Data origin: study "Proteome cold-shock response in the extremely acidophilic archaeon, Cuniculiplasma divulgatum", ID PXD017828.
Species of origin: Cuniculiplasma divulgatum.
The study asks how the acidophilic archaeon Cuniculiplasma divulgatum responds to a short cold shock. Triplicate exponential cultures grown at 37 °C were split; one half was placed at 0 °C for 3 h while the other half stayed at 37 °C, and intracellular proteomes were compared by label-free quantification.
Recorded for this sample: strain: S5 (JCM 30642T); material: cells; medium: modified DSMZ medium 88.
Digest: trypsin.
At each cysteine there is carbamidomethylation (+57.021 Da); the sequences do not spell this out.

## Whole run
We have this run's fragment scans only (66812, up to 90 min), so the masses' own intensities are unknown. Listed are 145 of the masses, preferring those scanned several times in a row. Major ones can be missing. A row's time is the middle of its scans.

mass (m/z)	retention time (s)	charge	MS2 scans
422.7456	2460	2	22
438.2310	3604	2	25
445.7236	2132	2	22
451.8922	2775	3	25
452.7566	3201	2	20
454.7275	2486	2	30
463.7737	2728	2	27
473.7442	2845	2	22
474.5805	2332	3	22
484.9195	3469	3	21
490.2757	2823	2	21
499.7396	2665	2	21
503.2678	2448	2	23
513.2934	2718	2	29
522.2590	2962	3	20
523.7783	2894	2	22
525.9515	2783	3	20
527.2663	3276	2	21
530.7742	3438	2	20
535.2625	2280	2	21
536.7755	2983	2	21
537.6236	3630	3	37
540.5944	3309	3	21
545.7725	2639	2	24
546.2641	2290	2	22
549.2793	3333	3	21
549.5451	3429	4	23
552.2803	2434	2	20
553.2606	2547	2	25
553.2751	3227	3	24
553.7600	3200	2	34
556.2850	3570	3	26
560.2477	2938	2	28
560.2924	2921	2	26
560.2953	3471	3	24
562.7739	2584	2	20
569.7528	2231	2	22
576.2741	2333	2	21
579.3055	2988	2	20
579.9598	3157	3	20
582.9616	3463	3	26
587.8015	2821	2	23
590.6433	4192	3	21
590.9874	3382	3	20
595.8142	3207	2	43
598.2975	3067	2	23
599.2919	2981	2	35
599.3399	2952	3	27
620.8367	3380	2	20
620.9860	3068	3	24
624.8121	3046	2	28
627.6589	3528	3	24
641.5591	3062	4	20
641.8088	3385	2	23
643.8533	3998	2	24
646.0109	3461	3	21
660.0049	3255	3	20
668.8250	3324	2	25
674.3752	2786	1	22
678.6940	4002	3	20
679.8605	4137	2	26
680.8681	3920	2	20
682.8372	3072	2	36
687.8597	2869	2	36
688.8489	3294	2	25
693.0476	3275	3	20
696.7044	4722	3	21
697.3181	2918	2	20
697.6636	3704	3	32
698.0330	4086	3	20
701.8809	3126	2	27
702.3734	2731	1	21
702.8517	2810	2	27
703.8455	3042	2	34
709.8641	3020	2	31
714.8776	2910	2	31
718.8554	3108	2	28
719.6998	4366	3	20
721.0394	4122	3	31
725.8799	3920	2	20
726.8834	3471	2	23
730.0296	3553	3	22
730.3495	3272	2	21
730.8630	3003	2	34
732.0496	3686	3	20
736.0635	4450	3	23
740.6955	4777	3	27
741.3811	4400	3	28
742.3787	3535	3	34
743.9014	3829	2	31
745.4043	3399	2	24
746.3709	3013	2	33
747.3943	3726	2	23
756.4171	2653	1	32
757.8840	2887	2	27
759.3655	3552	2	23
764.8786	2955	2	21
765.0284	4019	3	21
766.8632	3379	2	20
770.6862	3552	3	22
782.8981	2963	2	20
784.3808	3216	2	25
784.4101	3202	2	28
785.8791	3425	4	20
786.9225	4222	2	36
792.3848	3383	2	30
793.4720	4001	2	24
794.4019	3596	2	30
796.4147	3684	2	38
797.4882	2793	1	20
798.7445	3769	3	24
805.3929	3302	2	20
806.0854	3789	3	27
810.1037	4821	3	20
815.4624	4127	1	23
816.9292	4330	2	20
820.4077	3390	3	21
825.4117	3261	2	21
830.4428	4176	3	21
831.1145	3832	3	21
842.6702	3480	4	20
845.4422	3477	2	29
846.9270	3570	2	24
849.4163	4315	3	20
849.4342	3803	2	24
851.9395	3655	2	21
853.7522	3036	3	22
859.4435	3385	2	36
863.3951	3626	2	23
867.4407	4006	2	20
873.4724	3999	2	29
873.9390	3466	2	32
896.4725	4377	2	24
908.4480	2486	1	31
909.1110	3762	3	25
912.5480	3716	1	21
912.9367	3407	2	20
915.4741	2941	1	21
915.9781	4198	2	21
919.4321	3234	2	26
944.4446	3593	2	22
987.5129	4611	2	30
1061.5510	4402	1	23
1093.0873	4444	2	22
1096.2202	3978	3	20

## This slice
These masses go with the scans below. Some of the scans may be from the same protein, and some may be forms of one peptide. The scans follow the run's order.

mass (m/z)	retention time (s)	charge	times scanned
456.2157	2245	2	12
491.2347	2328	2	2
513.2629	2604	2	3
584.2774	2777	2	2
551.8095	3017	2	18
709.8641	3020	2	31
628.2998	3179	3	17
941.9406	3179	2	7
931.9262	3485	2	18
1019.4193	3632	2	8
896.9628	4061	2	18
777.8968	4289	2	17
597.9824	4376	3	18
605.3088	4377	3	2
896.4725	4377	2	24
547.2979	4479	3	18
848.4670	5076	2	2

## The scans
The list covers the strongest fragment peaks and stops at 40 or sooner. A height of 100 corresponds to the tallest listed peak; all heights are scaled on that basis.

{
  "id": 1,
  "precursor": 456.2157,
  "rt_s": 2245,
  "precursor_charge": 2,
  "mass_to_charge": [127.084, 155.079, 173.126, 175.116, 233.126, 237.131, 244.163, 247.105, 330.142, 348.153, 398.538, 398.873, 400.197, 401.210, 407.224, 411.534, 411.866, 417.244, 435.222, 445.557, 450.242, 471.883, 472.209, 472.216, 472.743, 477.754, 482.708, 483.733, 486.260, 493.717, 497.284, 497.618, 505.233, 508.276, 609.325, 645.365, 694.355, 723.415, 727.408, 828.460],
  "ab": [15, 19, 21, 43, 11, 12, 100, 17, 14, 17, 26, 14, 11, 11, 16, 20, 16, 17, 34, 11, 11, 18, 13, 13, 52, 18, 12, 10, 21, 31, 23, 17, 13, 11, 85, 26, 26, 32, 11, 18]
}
Peak labels: no ion series assigned
Plausible peptides: none found

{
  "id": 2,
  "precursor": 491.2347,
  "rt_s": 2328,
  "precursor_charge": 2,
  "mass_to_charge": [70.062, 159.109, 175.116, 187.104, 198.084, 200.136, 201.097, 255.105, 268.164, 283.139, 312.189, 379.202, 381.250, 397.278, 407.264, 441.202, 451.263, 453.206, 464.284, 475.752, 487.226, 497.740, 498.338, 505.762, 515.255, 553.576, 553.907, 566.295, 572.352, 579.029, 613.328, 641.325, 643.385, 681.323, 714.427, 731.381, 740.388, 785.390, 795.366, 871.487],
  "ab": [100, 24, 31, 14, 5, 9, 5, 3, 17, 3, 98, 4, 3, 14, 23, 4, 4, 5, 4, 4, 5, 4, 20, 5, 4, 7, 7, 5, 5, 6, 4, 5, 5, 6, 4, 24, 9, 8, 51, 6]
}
Peak labels: [(175.116, "y1 +R"), (451.263, "y3 +YI"), (566.295, "y4 +D"), (681.323, "y5 +D"), (795.366, "y6 +N"), (283.139, "b3-H2O")]
Plausible peptides:
* SVNDDYIR, almost certain, 99%

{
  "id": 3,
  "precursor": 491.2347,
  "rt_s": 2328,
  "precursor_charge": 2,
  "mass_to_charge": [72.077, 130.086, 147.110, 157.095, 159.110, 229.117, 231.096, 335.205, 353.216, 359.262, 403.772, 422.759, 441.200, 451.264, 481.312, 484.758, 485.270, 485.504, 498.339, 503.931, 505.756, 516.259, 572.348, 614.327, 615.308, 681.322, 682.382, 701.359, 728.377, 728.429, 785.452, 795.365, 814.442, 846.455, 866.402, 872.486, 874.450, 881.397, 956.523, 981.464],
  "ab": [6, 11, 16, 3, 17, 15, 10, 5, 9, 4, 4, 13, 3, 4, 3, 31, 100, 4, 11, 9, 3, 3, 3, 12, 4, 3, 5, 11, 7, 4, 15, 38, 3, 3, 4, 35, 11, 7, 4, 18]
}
The same precursor as scan 2 and at about the same time. The peaks in common include that scan's y3, y5 and y6.
Peak labels: [(451.264, "y3 +YIR"), (681.322, "y5 +DD"), (795.365, "y6 +N"), (159.110, "a2"), (981.464, "precursor")]
Plausible peptides:
* SVNDDYIR, more likely than not, 65%

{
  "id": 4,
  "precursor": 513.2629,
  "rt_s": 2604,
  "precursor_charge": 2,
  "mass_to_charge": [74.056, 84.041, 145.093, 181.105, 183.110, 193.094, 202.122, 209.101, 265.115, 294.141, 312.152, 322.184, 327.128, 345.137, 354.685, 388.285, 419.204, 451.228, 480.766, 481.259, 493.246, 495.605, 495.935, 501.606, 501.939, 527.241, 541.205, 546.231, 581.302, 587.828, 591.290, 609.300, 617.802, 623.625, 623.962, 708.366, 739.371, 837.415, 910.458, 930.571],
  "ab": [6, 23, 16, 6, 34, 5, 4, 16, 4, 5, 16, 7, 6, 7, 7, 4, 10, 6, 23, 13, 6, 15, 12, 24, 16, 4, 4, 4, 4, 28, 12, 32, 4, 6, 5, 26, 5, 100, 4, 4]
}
Peak labels: [(209.101, "b2 +HA"), (322.184, "b3 +L"), (451.228, "b4 +E"), (609.300, "b6 +SA"), (708.366, "b7 +V"), (354.685, "b7 2+"), (837.415, "b8 +E"), (419.204, "b8 2+"), (591.290, "b6-H2O"), (181.105, "a2"), (581.302, "a6")]
Plausible peptides:
* HALESAVEVA, almost certain, 98%

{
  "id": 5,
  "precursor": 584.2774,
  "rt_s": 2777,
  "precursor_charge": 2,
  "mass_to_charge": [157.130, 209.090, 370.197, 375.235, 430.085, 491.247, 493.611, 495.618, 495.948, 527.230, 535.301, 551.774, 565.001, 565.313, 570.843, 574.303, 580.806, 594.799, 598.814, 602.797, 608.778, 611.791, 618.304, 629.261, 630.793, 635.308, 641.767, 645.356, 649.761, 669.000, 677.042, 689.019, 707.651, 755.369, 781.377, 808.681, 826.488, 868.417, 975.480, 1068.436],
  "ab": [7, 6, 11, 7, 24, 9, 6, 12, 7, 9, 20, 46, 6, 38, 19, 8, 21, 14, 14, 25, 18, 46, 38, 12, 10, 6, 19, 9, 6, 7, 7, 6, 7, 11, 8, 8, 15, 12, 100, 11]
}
Peak labels: [(645.356, "y5")]
Plausible peptides:
* ETYEEVIER, about even, 60%

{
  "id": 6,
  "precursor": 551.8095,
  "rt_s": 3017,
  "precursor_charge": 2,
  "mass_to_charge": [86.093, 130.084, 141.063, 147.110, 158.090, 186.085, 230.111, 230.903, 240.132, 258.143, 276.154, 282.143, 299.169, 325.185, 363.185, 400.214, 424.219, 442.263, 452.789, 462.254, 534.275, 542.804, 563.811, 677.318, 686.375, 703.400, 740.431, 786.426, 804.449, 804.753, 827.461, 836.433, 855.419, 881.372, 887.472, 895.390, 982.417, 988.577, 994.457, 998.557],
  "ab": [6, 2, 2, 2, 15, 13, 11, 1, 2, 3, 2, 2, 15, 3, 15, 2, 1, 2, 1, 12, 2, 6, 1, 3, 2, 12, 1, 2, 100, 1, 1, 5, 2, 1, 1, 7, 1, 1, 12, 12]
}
Peak labels: [(147.110, "y1 +K"), (276.154, "y2 +E"), (363.185, "y3 +S"), (462.254, "y4 +V"), (703.400, "y6 +QI"), (804.449, "y7 +T"), (988.577, "y9 +AI"), (186.085, "b2 +NA"), (299.169, "b3 +I"), (400.214, "b4 +T"), (740.431, "b7 +QIV"), (827.461, "b8 +S"), (130.084, "y1-NH3"), (258.143, "y2-H2O"), (686.375, "y6-NH3"), (786.426, "y7-H2O"), (282.143, "b3-NH3"), (158.090, "a2"), (542.804, "precursor-H2O 2+"), (230.111, "int. TQ"), (442.263, "int. TQIV")]
Plausible peptides:
* NAITQIVSEK, almost certain, 99%

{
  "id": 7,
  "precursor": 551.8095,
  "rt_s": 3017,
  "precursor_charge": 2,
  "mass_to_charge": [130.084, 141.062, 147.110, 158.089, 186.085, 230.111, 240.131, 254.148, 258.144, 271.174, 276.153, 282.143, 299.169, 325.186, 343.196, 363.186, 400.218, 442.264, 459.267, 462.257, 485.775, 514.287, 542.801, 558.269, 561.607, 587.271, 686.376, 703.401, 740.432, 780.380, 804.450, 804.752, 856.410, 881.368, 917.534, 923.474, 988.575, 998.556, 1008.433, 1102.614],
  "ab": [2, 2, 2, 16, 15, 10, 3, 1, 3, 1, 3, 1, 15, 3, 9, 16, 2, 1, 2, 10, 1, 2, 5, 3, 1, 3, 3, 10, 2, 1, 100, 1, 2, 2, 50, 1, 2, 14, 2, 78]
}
The same precursor as scan 6 and at about the same time. Recurring here: scan 6's b7, y1, y2, y3, y4, y6, y7 and y9.
Peak labels: [(147.110, "y1 +K"), (276.153, "y2 +E"), (363.186, "y3 +S"), (462.257, "y4 +V"), (703.401, "y6 +QI"), (804.450, "y7 +T"), (917.534, "y8 +I"), (459.267, "y8 2+"), (988.575, "y9 +A"), (186.085, "b2 +NA"), (299.169, "b3 +I"), (400.218, "b4 +T"), (740.432, "b7 +QIV"), (258.144, "y2-H2O"), (686.376, "y6-NH3"), (343.196, "y6-H2O 2+"), (485.775, "y9-H2O 2+"), (282.143, "b3-NH3"), (158.089, "a2"), (271.174, "a3"), (542.801, "precursor-H2O 2+"), (1102.614, "precursor"), (230.111, "int. TQ"), (442.264, "int. TQIV")]
Plausible peptides:
* NAITQIVSEK, almost certain, 99%

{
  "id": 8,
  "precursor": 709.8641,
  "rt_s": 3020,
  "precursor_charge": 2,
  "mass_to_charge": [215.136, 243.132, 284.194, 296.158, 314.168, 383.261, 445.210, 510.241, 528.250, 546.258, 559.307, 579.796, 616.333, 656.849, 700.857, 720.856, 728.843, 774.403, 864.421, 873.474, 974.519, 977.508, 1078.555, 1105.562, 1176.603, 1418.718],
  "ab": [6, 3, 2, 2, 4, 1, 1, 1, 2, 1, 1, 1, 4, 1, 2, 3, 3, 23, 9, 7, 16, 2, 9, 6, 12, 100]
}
Peak labels: [(559.307, "y5"), (616.333, "y6 +G"), (774.403, "y8 +GT"), (873.474, "y9 +V"), (974.519, "y10 +T"), (1105.562, "y11 +M"), (1176.603, "y12 +A"), (243.132, "b2 +EI"), (314.168, "b3 +A"), (445.210, "b4 +M"), (546.258, "b5 +T"), (579.796, "y12-H2O 2+"), (296.158, "b3-H2O"), (528.250, "b5-H2O"), (215.136, "a2"), (700.857, "precursor-H2O 2+"), (1418.718, "precursor")]
Plausible peptides:
* EIAMTVGTGPDSIK, almost certain, 99%

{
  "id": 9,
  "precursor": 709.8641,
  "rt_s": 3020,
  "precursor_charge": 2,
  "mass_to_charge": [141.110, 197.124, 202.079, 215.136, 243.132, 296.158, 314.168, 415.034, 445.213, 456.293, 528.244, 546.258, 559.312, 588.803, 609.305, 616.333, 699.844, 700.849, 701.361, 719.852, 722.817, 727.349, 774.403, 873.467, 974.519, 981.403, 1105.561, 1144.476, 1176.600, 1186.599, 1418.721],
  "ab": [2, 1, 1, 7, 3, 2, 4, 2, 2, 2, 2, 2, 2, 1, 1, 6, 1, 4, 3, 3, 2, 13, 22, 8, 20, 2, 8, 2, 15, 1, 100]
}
Same precursor as scan 8 and at about the same time. The peaks in common include scan 8's b5, y5, y6, y8, y9, y10, y11 and y12.
Peak labels: [(559.312, "y5"), (616.333, "y6 +G"), (774.403, "y8 +GT"), (873.467, "y9 +V"), (974.519, "y10 +T"), (1105.561, "y11 +M"), (1176.600, "y12 +A"), (588.803, "y12 2+"), (243.132, "b2 +EI"), (314.168, "b3 +A"), (445.213, "b4 +M"), (546.258, "b5 +T"), (1418.721, "precursor")]
Plausible peptides:
* EIAMTVGTGPDSIK, almost certain, 99%

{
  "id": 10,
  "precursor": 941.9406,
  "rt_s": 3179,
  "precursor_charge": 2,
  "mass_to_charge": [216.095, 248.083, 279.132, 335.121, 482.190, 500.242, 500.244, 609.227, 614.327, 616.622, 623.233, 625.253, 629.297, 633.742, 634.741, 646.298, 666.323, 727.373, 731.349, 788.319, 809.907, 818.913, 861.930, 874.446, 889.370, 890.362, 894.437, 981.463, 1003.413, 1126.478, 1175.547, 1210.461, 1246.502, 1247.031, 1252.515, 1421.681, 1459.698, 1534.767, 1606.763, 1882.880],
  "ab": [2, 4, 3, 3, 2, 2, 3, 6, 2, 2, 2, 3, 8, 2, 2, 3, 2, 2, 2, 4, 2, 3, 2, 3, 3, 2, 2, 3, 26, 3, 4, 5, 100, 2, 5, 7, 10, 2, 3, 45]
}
Peak labels: [(894.437, "y7"), (981.463, "y8 +S"), (1175.547, "y10 +GH"), (1421.681, "y12 +FV"), (1534.767, "y13 +I"), (861.930, "y15 2+ +ST"), (629.297, "y11-NH3 2+"), (809.907, "y14-NH3 2+"), (1882.880, "precursor")]
Plausible peptides:
* CSTIFVGHSVNDDYIR, highly likely, 90%

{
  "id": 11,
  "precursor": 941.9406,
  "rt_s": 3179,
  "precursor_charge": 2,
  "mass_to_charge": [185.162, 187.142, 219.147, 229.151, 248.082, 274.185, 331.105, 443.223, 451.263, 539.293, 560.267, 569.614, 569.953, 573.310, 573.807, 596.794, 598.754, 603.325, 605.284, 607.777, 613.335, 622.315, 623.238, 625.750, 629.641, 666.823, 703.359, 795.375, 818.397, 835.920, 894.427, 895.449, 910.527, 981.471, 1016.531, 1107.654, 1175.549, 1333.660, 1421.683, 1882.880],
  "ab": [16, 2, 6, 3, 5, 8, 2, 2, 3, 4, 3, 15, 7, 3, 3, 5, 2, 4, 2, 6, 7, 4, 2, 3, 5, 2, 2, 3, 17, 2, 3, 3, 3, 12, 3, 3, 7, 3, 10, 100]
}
Same precursor as scan 10 and at about the same time. Shared peaks include that scan's y7, y8, y10 and y12.
Peak labels: [(451.263, "y3 +YIR"), (795.375, "y6 +NDD"), (894.427, "y7 +V"), (981.471, "y8 +S"), (1175.549, "y10 +GH"), (1421.683, "y12 +FV"), (818.397, "y14 2+ +TI"), (331.105, "b3-H2O"), (1882.880, "precursor")]
Plausible peptides:
* CSTIFVGHSVNDDYIR, highly likely, 90%

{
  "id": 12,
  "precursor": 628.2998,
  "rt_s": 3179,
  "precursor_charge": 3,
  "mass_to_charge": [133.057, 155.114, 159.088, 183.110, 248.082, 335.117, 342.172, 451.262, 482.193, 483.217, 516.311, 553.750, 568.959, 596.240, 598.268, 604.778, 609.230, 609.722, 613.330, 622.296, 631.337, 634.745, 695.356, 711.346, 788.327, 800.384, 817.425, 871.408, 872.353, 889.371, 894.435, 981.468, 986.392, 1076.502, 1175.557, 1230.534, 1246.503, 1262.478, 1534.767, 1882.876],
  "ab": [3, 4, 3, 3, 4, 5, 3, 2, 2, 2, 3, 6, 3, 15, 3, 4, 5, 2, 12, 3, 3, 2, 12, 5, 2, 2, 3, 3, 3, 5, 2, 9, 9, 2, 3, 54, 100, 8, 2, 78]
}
Same neutral mass as scan 10, in a different charge state and at about the same time. The peaks in common include that scan's y7, y8, y10 and y13.
Peak labels: [(894.435, "y7"), (981.468, "y8 +S"), (1175.557, "y10 +GH"), (711.346, "y12 2+ +FV"), (1534.767, "y13 +I"), (622.296, "precursor-H2O 3+"), (1882.876, "precursor")]
Plausible peptides:
* CSTIFVGHSVNDDYIR, highly likely, 90%

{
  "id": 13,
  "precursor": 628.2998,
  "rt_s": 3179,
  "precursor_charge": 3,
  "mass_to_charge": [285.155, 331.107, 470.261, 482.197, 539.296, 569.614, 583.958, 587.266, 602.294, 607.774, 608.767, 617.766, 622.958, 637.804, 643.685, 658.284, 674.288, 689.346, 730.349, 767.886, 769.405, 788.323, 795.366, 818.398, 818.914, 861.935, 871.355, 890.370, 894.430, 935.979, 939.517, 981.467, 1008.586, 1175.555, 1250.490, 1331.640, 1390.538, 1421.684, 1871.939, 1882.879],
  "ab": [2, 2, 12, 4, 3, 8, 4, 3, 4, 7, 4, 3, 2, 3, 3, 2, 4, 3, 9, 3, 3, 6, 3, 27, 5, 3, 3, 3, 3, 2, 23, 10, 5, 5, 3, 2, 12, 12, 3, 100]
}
The same precursor as scan 12 and at about the same time. Recurring here: that scan's y7, y8 and y10.
Peak labels: [(795.366, "y6"), (894.430, "y7 +V"), (981.467, "y8 +S"), (1175.555, "y10 +GH"), (637.804, "y11 2+ +V"), (1421.684, "y12 +F"), (767.886, "y13 2+ +I"), (818.398, "y14 2+ +T"), (861.935, "y15 2+ +S"), (331.107, "b3-H2O"), (1882.879, "precursor")]
Plausible peptides:
* CSTIFVGHSVNDDYIR, almost certain, 99%

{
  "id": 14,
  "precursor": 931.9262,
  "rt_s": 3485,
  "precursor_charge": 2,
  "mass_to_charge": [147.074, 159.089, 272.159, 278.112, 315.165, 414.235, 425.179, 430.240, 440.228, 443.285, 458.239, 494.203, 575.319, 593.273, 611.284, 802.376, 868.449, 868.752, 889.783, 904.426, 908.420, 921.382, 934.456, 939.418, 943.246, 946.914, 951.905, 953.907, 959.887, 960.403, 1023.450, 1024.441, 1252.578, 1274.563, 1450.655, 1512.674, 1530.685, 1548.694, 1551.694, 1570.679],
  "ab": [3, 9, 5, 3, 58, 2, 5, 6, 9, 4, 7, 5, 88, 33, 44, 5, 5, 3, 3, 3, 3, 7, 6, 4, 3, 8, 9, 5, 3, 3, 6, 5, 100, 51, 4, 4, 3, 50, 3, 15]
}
Peak labels: [(147.074, "y1 +Q"), (315.165, "y3 +PA"), (414.235, "y4 +V"), (1252.578, "y12"), (278.112, "b2 +YN"), (425.179, "b3 +F"), (611.284, "b5 +SV"), (1023.450, "b9"), (1548.694, "b14"), (494.203, "b4-H2O"), (593.273, "b5-H2O"), (1530.685, "b14-H2O")]
Plausible peptides:
* YNFSVPEDAPAEEVPAQ, highly likely, 90%

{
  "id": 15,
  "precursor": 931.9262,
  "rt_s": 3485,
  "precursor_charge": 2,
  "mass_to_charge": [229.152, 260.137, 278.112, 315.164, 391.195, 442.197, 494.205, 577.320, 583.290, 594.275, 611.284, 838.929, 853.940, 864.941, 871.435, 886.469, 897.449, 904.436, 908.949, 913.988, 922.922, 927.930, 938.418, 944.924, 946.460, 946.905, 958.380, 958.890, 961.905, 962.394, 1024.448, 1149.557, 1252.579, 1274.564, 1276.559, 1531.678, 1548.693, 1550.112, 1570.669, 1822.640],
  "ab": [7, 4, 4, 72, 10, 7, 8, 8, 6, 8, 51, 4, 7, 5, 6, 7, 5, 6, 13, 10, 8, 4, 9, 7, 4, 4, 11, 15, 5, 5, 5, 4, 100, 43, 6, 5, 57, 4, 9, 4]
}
The same precursor as scan 14 and at about the same time. The peaks in common include that scan's b2, b5, b14, y3 and y12.
Peak labels: [(315.164, "y3 +PAQ"), (1252.579, "y12"), (278.112, "b2 +YN"), (611.284, "b5 +FSV"), (1548.693, "b14"), (494.205, "b4-H2O"), (1531.678, "b14-NH3"), (583.290, "a5"), (922.922, "precursor-H2O 2+")]
Plausible peptides:
* YNFSVPEDAPAEEVPAQ, about even, 60%

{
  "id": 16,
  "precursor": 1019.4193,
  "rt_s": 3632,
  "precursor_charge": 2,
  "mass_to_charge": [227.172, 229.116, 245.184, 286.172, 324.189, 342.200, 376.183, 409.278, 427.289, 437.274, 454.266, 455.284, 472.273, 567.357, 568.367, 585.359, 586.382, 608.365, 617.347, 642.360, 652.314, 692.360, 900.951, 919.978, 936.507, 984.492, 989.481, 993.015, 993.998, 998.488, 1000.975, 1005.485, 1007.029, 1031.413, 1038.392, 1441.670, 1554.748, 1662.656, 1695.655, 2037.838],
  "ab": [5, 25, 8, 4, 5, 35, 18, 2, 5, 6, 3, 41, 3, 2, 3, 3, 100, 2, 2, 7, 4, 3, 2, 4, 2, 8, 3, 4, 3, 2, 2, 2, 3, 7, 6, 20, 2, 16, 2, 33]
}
Peak labels: [(376.183, "y3 +PPY"), (1695.655, "y19"), (1662.656, "b20"), (2037.838, "precursor")]
Plausible peptides:
* SAPSPGGQGGMGGMGGMGGMPPY, about even, 60%

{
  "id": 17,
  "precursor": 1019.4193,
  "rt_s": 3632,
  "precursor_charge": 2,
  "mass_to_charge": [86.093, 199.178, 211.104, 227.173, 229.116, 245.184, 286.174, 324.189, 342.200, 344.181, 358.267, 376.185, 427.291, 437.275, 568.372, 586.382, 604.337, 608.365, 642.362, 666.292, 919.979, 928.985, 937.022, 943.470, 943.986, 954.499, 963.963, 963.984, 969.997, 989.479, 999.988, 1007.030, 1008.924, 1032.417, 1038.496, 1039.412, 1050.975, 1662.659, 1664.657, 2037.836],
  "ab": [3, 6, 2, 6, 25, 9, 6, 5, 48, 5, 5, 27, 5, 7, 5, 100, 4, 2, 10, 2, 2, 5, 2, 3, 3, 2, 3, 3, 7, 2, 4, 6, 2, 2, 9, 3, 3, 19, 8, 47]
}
Peak labels: [(376.185, "y3 +PPY"), (1662.659, "b20"), (2037.836, "precursor")]
Plausible peptides:
* SAPSPGGQGGMGGMGGMGGMPPY, about even, 60%

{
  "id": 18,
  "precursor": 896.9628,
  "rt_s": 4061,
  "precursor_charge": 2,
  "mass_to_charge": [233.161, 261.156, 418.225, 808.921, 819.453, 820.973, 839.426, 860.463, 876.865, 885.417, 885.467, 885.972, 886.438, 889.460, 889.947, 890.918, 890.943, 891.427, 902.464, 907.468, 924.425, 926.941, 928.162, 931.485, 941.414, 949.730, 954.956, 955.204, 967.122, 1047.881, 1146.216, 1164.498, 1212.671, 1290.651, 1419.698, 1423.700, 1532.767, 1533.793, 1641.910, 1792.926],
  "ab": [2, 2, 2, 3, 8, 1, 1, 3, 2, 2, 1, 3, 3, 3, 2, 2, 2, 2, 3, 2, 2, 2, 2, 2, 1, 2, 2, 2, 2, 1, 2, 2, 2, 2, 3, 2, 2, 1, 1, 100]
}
Peak labels: no ion series assigned
Plausible peptides: unassigned

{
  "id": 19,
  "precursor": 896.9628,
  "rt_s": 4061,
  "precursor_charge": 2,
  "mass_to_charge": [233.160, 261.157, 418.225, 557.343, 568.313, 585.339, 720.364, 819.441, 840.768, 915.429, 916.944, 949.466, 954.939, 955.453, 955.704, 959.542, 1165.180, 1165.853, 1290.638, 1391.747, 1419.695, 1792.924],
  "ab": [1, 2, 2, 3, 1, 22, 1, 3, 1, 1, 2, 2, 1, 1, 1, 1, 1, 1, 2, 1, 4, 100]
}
Peak labels: [(418.225, "y4"), (959.542, "y9"), (1290.638, "y12 +DES"), (1419.695, "y13 +E"), (261.157, "b2 +FI"), (915.429, "b8-H2O"), (1792.924, "precursor")]
Plausible peptides:
* FIIEDESVSEILN(deam)GVK, more likely than not, 80%

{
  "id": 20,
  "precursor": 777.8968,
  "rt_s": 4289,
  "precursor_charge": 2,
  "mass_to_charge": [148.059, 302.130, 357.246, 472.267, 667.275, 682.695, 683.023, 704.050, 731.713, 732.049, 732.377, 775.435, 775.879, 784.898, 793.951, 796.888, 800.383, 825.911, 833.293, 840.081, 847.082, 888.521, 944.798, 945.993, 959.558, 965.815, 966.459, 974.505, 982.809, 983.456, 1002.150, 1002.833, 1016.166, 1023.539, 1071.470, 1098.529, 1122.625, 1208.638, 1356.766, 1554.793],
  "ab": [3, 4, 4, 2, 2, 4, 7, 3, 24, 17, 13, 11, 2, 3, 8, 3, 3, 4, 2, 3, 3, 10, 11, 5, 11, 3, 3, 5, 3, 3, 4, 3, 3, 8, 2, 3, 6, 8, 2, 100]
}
Peak labels: [(357.246, "y3 +PLK"), (775.435, "y7"), (888.521, "y8 +I"), (959.558, "y9 +A"), (1122.625, "y10 +Y"), (302.130, "b3 +VSD"), (667.275, "b6 +MYA"), (1554.793, "precursor")]
Plausible peptides:
* VSDMYAIGVFDPLK, highly likely, 90%

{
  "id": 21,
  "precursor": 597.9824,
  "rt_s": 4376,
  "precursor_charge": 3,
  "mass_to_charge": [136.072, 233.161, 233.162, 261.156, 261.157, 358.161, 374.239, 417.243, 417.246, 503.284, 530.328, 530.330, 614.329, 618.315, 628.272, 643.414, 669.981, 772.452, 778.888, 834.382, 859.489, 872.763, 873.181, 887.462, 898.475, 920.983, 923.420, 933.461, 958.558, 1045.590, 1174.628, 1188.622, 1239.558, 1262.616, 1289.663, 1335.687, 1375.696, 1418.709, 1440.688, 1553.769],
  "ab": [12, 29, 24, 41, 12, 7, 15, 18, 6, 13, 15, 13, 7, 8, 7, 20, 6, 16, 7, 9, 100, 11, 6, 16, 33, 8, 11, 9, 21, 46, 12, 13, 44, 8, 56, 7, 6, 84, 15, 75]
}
Peak labels: [(417.246, "y4"), (530.330, "y5 +L"), (643.414, "y6 +I"), (772.452, "y7 +E"), (859.489, "y8 +S"), (958.558, "y9 +V"), (1045.590, "y10 +S"), (1174.628, "y11 +E"), (1289.663, "y12 +D"), (1418.709, "y13 +E"), (261.157, "b2 +FI"), (374.239, "b3 +I"), (503.284, "b4 +E"), (618.315, "b5 +D"), (834.382, "b7 +ES"), (933.461, "b8 +V"), (1262.616, "b11 +SEI"), (1375.696, "b12 +L"), (233.162, "a2"), (358.161, "int. IED")]
Plausible peptides:
* FIIEDESVSEILNGVK, almost certain, 99%

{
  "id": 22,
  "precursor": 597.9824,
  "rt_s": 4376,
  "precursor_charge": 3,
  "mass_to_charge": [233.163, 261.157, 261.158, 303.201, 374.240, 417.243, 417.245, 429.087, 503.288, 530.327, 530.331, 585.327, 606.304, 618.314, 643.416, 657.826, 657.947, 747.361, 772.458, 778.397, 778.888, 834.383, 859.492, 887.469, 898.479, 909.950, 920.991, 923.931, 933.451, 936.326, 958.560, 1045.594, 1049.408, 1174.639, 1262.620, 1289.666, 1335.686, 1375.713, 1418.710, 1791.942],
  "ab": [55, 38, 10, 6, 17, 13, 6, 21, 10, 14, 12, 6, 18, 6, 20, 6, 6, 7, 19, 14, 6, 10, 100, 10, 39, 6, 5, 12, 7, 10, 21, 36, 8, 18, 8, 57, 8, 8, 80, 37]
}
The same precursor as scan 21 and at about the same time. The peaks in common include scan 21's y6, y7, y8, y9, y10, y11, y12 and y13.
Peak labels: [(303.201, "y3 +GVK"), (417.245, "y4 +N"), (530.331, "y5 +L"), (643.416, "y6 +I"), (772.458, "y7 +E"), (859.492, "y8 +S"), (958.560, "y9 +V"), (1045.594, "y10 +S"), (1174.639, "y11 +E"), (1289.666, "y12 +D"), (1418.710, "y13 +E"), (261.158, "b2 +FI"), (374.240, "b3 +I"), (503.288, "b4 +E"), (618.314, "b5 +D"), (747.361, "b6 +E"), (834.383, "b7 +S"), (933.451, "b8 +V"), (1262.620, "b11 +SEI"), (1375.713, "b12 +L"), (233.163, "a2"), (1791.942, "precursor")]
Plausible peptides:
* FIIEDESVSEILNGVK, almost certain, 99%

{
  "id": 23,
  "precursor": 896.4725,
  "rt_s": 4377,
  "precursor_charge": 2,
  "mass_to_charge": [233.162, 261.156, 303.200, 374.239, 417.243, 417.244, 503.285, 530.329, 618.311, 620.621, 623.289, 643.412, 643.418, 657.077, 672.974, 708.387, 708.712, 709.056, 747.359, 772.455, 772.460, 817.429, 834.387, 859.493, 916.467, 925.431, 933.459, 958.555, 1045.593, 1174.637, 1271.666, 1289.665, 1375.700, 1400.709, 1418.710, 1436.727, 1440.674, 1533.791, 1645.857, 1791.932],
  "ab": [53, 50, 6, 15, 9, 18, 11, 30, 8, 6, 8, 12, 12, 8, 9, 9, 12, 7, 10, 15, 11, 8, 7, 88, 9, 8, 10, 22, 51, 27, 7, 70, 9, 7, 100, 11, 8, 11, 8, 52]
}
The same neutral mass as scan 21, in a different charge state and at about the same time. Shared peaks include that scan's y6, y7, y8, y9, y10, y11, y12 and y13.
Peak labels: [(303.200, "y3 +GVK"), (417.244, "y4 +N"), (530.329, "y5 +L"), (643.412, "y6 +I"), (772.455, "y7 +E"), (859.493, "y8 +S"), (958.555, "y9 +V"), (1045.593, "y10 +S"), (1174.637, "y11 +E"), (1289.665, "y12 +D"), (1418.710, "y13 +E"), (261.156, "b2 +FI"), (374.239, "b3 +I"), (503.285, "b4 +E"), (618.311, "b5 +D"), (747.359, "b6 +E"), (834.387, "b7 +S"), (933.459, "b8 +V"), (1375.700, "b12"), (1645.857, "b15 +NGV"), (1271.666, "y12-H2O"), (1400.709, "y13-H2O"), (233.162, "a2"), (1791.932, "precursor")]
Plausible peptides:
* FIIEDESVSEILNGVK, almost certain, 99%

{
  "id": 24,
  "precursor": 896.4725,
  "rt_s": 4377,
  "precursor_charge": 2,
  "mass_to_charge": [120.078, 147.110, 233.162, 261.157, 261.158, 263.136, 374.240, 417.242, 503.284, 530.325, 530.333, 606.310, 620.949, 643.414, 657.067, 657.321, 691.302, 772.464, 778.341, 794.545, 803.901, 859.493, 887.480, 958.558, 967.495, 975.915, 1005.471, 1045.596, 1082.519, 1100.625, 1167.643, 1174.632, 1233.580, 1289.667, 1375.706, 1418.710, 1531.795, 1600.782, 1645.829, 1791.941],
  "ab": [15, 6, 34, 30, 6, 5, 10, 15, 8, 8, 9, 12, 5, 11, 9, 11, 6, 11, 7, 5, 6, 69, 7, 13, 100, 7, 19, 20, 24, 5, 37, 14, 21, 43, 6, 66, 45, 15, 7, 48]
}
Same precursor as scan 23 and at about the same time. Shared peaks include scan 23's y6, y7, y8, y9, y10, y11, y12 and y13.
Peak labels: [(147.110, "y1 +K"), (417.242, "y4 +NGV"), (530.333, "y5 +L"), (643.414, "y6 +I"), (772.464, "y7 +E"), (859.493, "y8 +S"), (958.558, "y9 +V"), (1045.596, "y10 +S"), (1174.632, "y11 +E"), (1289.667, "y12 +D"), (1418.710, "y13 +E"), (1531.795, "y14 +I"), (261.158, "b2 +FI"), (374.240, "b3 +I"), (503.284, "b4 +E"), (1375.706, "b12"), (1645.829, "b15 +NGV"), (233.162, "a2"), (887.480, "precursor-H2O 2+"), (1791.941, "precursor")]
Plausible peptides:
* FIIEDESVSEILNGVK, almost certain, 99%

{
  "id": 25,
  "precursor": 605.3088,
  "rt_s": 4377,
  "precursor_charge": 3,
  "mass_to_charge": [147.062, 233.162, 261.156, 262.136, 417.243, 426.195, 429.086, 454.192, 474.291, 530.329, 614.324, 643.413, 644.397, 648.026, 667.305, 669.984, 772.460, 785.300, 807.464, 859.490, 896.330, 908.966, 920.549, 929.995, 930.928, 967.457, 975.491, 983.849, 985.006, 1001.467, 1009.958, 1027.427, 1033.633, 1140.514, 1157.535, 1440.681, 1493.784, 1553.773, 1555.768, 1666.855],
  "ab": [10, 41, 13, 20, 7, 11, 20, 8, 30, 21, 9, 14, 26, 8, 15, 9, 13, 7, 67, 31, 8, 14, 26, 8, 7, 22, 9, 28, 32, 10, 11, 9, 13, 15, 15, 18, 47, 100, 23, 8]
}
Compared with scan 23, the neutral mass is about 21.97 Da heavier. The peaks in common include that scan's b2, y4, y5, y6, y7 and y8. Shifted by that mass: scan 23's y13 to 1440.681.
Peak labels: [(417.243, "y4"), (530.329, "y5 +L"), (643.413, "y6 +I"), (772.460, "y7 +E"), (859.490, "y8 +S"), (1440.681, "y13"), (1553.773, "y14 +I"), (1666.855, "y15 +I"), (261.156, "b2 +FI"), (233.162, "a2")]
Plausible peptides:
* FIIEDESVSEILNGVK with a sodium ion in place of a proton (+21.982 Da) (unlocalised), highly likely, 90%

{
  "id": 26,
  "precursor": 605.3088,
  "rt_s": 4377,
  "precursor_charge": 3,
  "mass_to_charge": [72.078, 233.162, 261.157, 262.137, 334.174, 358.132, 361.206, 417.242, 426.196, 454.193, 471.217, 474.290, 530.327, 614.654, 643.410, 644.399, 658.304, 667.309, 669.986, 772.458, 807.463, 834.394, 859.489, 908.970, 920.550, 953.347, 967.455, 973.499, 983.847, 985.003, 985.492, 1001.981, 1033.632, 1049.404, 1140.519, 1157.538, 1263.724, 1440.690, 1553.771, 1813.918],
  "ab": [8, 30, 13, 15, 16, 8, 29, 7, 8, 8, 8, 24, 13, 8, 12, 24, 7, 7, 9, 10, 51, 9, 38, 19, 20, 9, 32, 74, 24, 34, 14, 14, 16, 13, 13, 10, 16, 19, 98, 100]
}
Peak labels: [(417.242, "y4"), (530.327, "y5 +L"), (643.410, "y6 +I"), (772.458, "y7 +E"), (859.489, "y8 +S"), (1440.690, "y13"), (1553.771, "y14 +I"), (261.157, "b2 +FI"), (233.162, "a2"), (1813.918, "precursor")]
Plausible peptides:
* FIIEDESVSEILNGVK with a sodium ion in place of a proton (+21.982 Da); the site is not settled, about even, 40%

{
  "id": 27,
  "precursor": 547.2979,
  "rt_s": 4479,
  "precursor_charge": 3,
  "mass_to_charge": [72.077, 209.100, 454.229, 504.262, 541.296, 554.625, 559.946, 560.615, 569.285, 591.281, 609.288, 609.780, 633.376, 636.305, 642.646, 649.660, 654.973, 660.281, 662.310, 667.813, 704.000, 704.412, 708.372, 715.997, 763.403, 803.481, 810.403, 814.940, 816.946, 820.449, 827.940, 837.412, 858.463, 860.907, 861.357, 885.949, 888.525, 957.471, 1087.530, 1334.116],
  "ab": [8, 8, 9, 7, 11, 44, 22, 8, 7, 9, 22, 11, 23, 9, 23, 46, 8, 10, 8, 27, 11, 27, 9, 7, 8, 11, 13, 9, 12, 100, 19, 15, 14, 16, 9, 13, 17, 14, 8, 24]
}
Against scan 4, the neutral mass is about 614.36 Da heavier. Shared peaks include that scan's b2, b7 and b8.
Peak labels: [(633.376, "y5"), (704.412, "y6 +A"), (803.481, "y7 +V"), (209.100, "b2 +HA"), (708.372, "b7"), (837.412, "b8 +E"), (504.262, "b10 2+ +VA"), (541.296, "precursor-H2O 3+"), (820.449, "precursor 2+")]
Plausible peptides:
* HALESAVEVATMILR, highly likely, 90%

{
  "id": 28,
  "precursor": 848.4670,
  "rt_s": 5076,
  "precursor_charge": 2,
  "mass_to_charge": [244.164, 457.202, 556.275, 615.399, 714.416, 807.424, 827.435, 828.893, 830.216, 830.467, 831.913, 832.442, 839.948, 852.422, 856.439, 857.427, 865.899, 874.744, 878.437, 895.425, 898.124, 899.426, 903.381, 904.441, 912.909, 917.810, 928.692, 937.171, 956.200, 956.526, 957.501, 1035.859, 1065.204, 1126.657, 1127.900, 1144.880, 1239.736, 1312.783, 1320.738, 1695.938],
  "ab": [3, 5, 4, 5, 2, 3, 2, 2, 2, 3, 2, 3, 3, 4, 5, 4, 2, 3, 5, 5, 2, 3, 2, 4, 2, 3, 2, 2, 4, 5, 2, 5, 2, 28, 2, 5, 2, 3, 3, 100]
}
Peak labels: [(244.164, "y2 +PK"), (1126.657, "y10"), (1239.736, "y11 +L"), (457.202, "b5"), (878.437, "b9-NH3"), (839.948, "precursor-NH3 2+"), (1695.938, "precursor")]
Plausible peptides:
* AAENALPDLITMLVPK, about even, 60%

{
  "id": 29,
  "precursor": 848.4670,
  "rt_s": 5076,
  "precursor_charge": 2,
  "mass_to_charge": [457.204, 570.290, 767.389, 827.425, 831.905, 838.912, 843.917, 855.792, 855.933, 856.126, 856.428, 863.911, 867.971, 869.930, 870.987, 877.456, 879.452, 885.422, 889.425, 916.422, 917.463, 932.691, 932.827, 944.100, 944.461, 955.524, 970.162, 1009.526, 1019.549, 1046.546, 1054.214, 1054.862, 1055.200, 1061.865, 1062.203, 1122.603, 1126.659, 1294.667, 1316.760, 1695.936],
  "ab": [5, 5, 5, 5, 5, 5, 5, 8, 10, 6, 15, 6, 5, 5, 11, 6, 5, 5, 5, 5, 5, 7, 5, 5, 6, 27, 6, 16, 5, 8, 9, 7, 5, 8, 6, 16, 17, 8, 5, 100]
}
Peak labels: [(1126.659, "y10"), (457.204, "b5"), (570.290, "b6 +L"), (877.456, "b9-H2O"), (1695.936, "precursor")]
Plausible peptides:
* AAENALPDLITMLVPK, about even, 60%

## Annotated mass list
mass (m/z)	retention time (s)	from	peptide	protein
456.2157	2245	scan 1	unknown	-
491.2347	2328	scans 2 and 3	SVNDDYIR	rps3ae
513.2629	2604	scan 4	HALESAVEVA	Thermosome subunit alpha (A0A1N5VEY8)
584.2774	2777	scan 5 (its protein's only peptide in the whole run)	ETYEEVIER (uncertain)	RelB antitoxin (A0A1N5WI41), if the peptide is right (rests on one peptide)
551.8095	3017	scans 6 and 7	NAITQIVSEK	rps3ae
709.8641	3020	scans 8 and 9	EIAMTVGTGPDSIK	rps3ae
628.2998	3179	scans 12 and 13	CSTIFVGHSVNDDYIR	rps3ae
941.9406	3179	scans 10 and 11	CSTIFVGHSVNDDYIR	rps3ae
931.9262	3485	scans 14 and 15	YNFSVPEDAPAEEVPAQ	rps3ae
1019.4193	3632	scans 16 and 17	SAPSPGGQGGMGGMGGMGGMPPY (uncertain)	Thermosome subunit alpha (A0A1N5VEY8), if the peptide is right
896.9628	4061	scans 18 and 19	FIIEDESVSEILN(deam)GVK (uncertain)	rps3ae, if the peptide is right
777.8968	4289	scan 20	VSDMYAIGVFDPLK	Thermosome subunit alpha (A0A1N5VEY8)
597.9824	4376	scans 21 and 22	FIIEDESVSEILNGVK	rps3ae
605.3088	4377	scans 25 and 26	FIIEDESVSEILNGVK, carrying a sodium ion in place of a proton (+21.982 Da) at an undetermined site	rps3ae
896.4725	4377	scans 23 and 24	FIIEDESVSEILNGVK	rps3ae
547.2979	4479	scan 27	HALESAVEVATMILR	Thermosome subunit alpha (A0A1N5VEY8)
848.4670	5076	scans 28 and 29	AAENALPDLITMLVPK (uncertain)	nnrD, if the peptide is right

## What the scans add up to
- Scans 2, 6, 7, 8, 9, 10, 11, 12, 13, 14, 21, 22, 23, 24 and 25: 6 peptides of Small ribosomal subunit protein eS1 (rps3ae, A0A1N5VJT7). These scans cover residues 32-45, 79-94, 140-149, 161-176 and 198-214 of its 214 residues. Scans 3, 15, 19 and 26 may belong here too.
- Scans 4, 20 and 27: 3 peptides of Thermosome subunit alpha (CPM_1359, A0A1N5VEY8). These scans cover residues 483-496 and 500-514 of its 546 residues. Scans 16 and 17 may belong here too.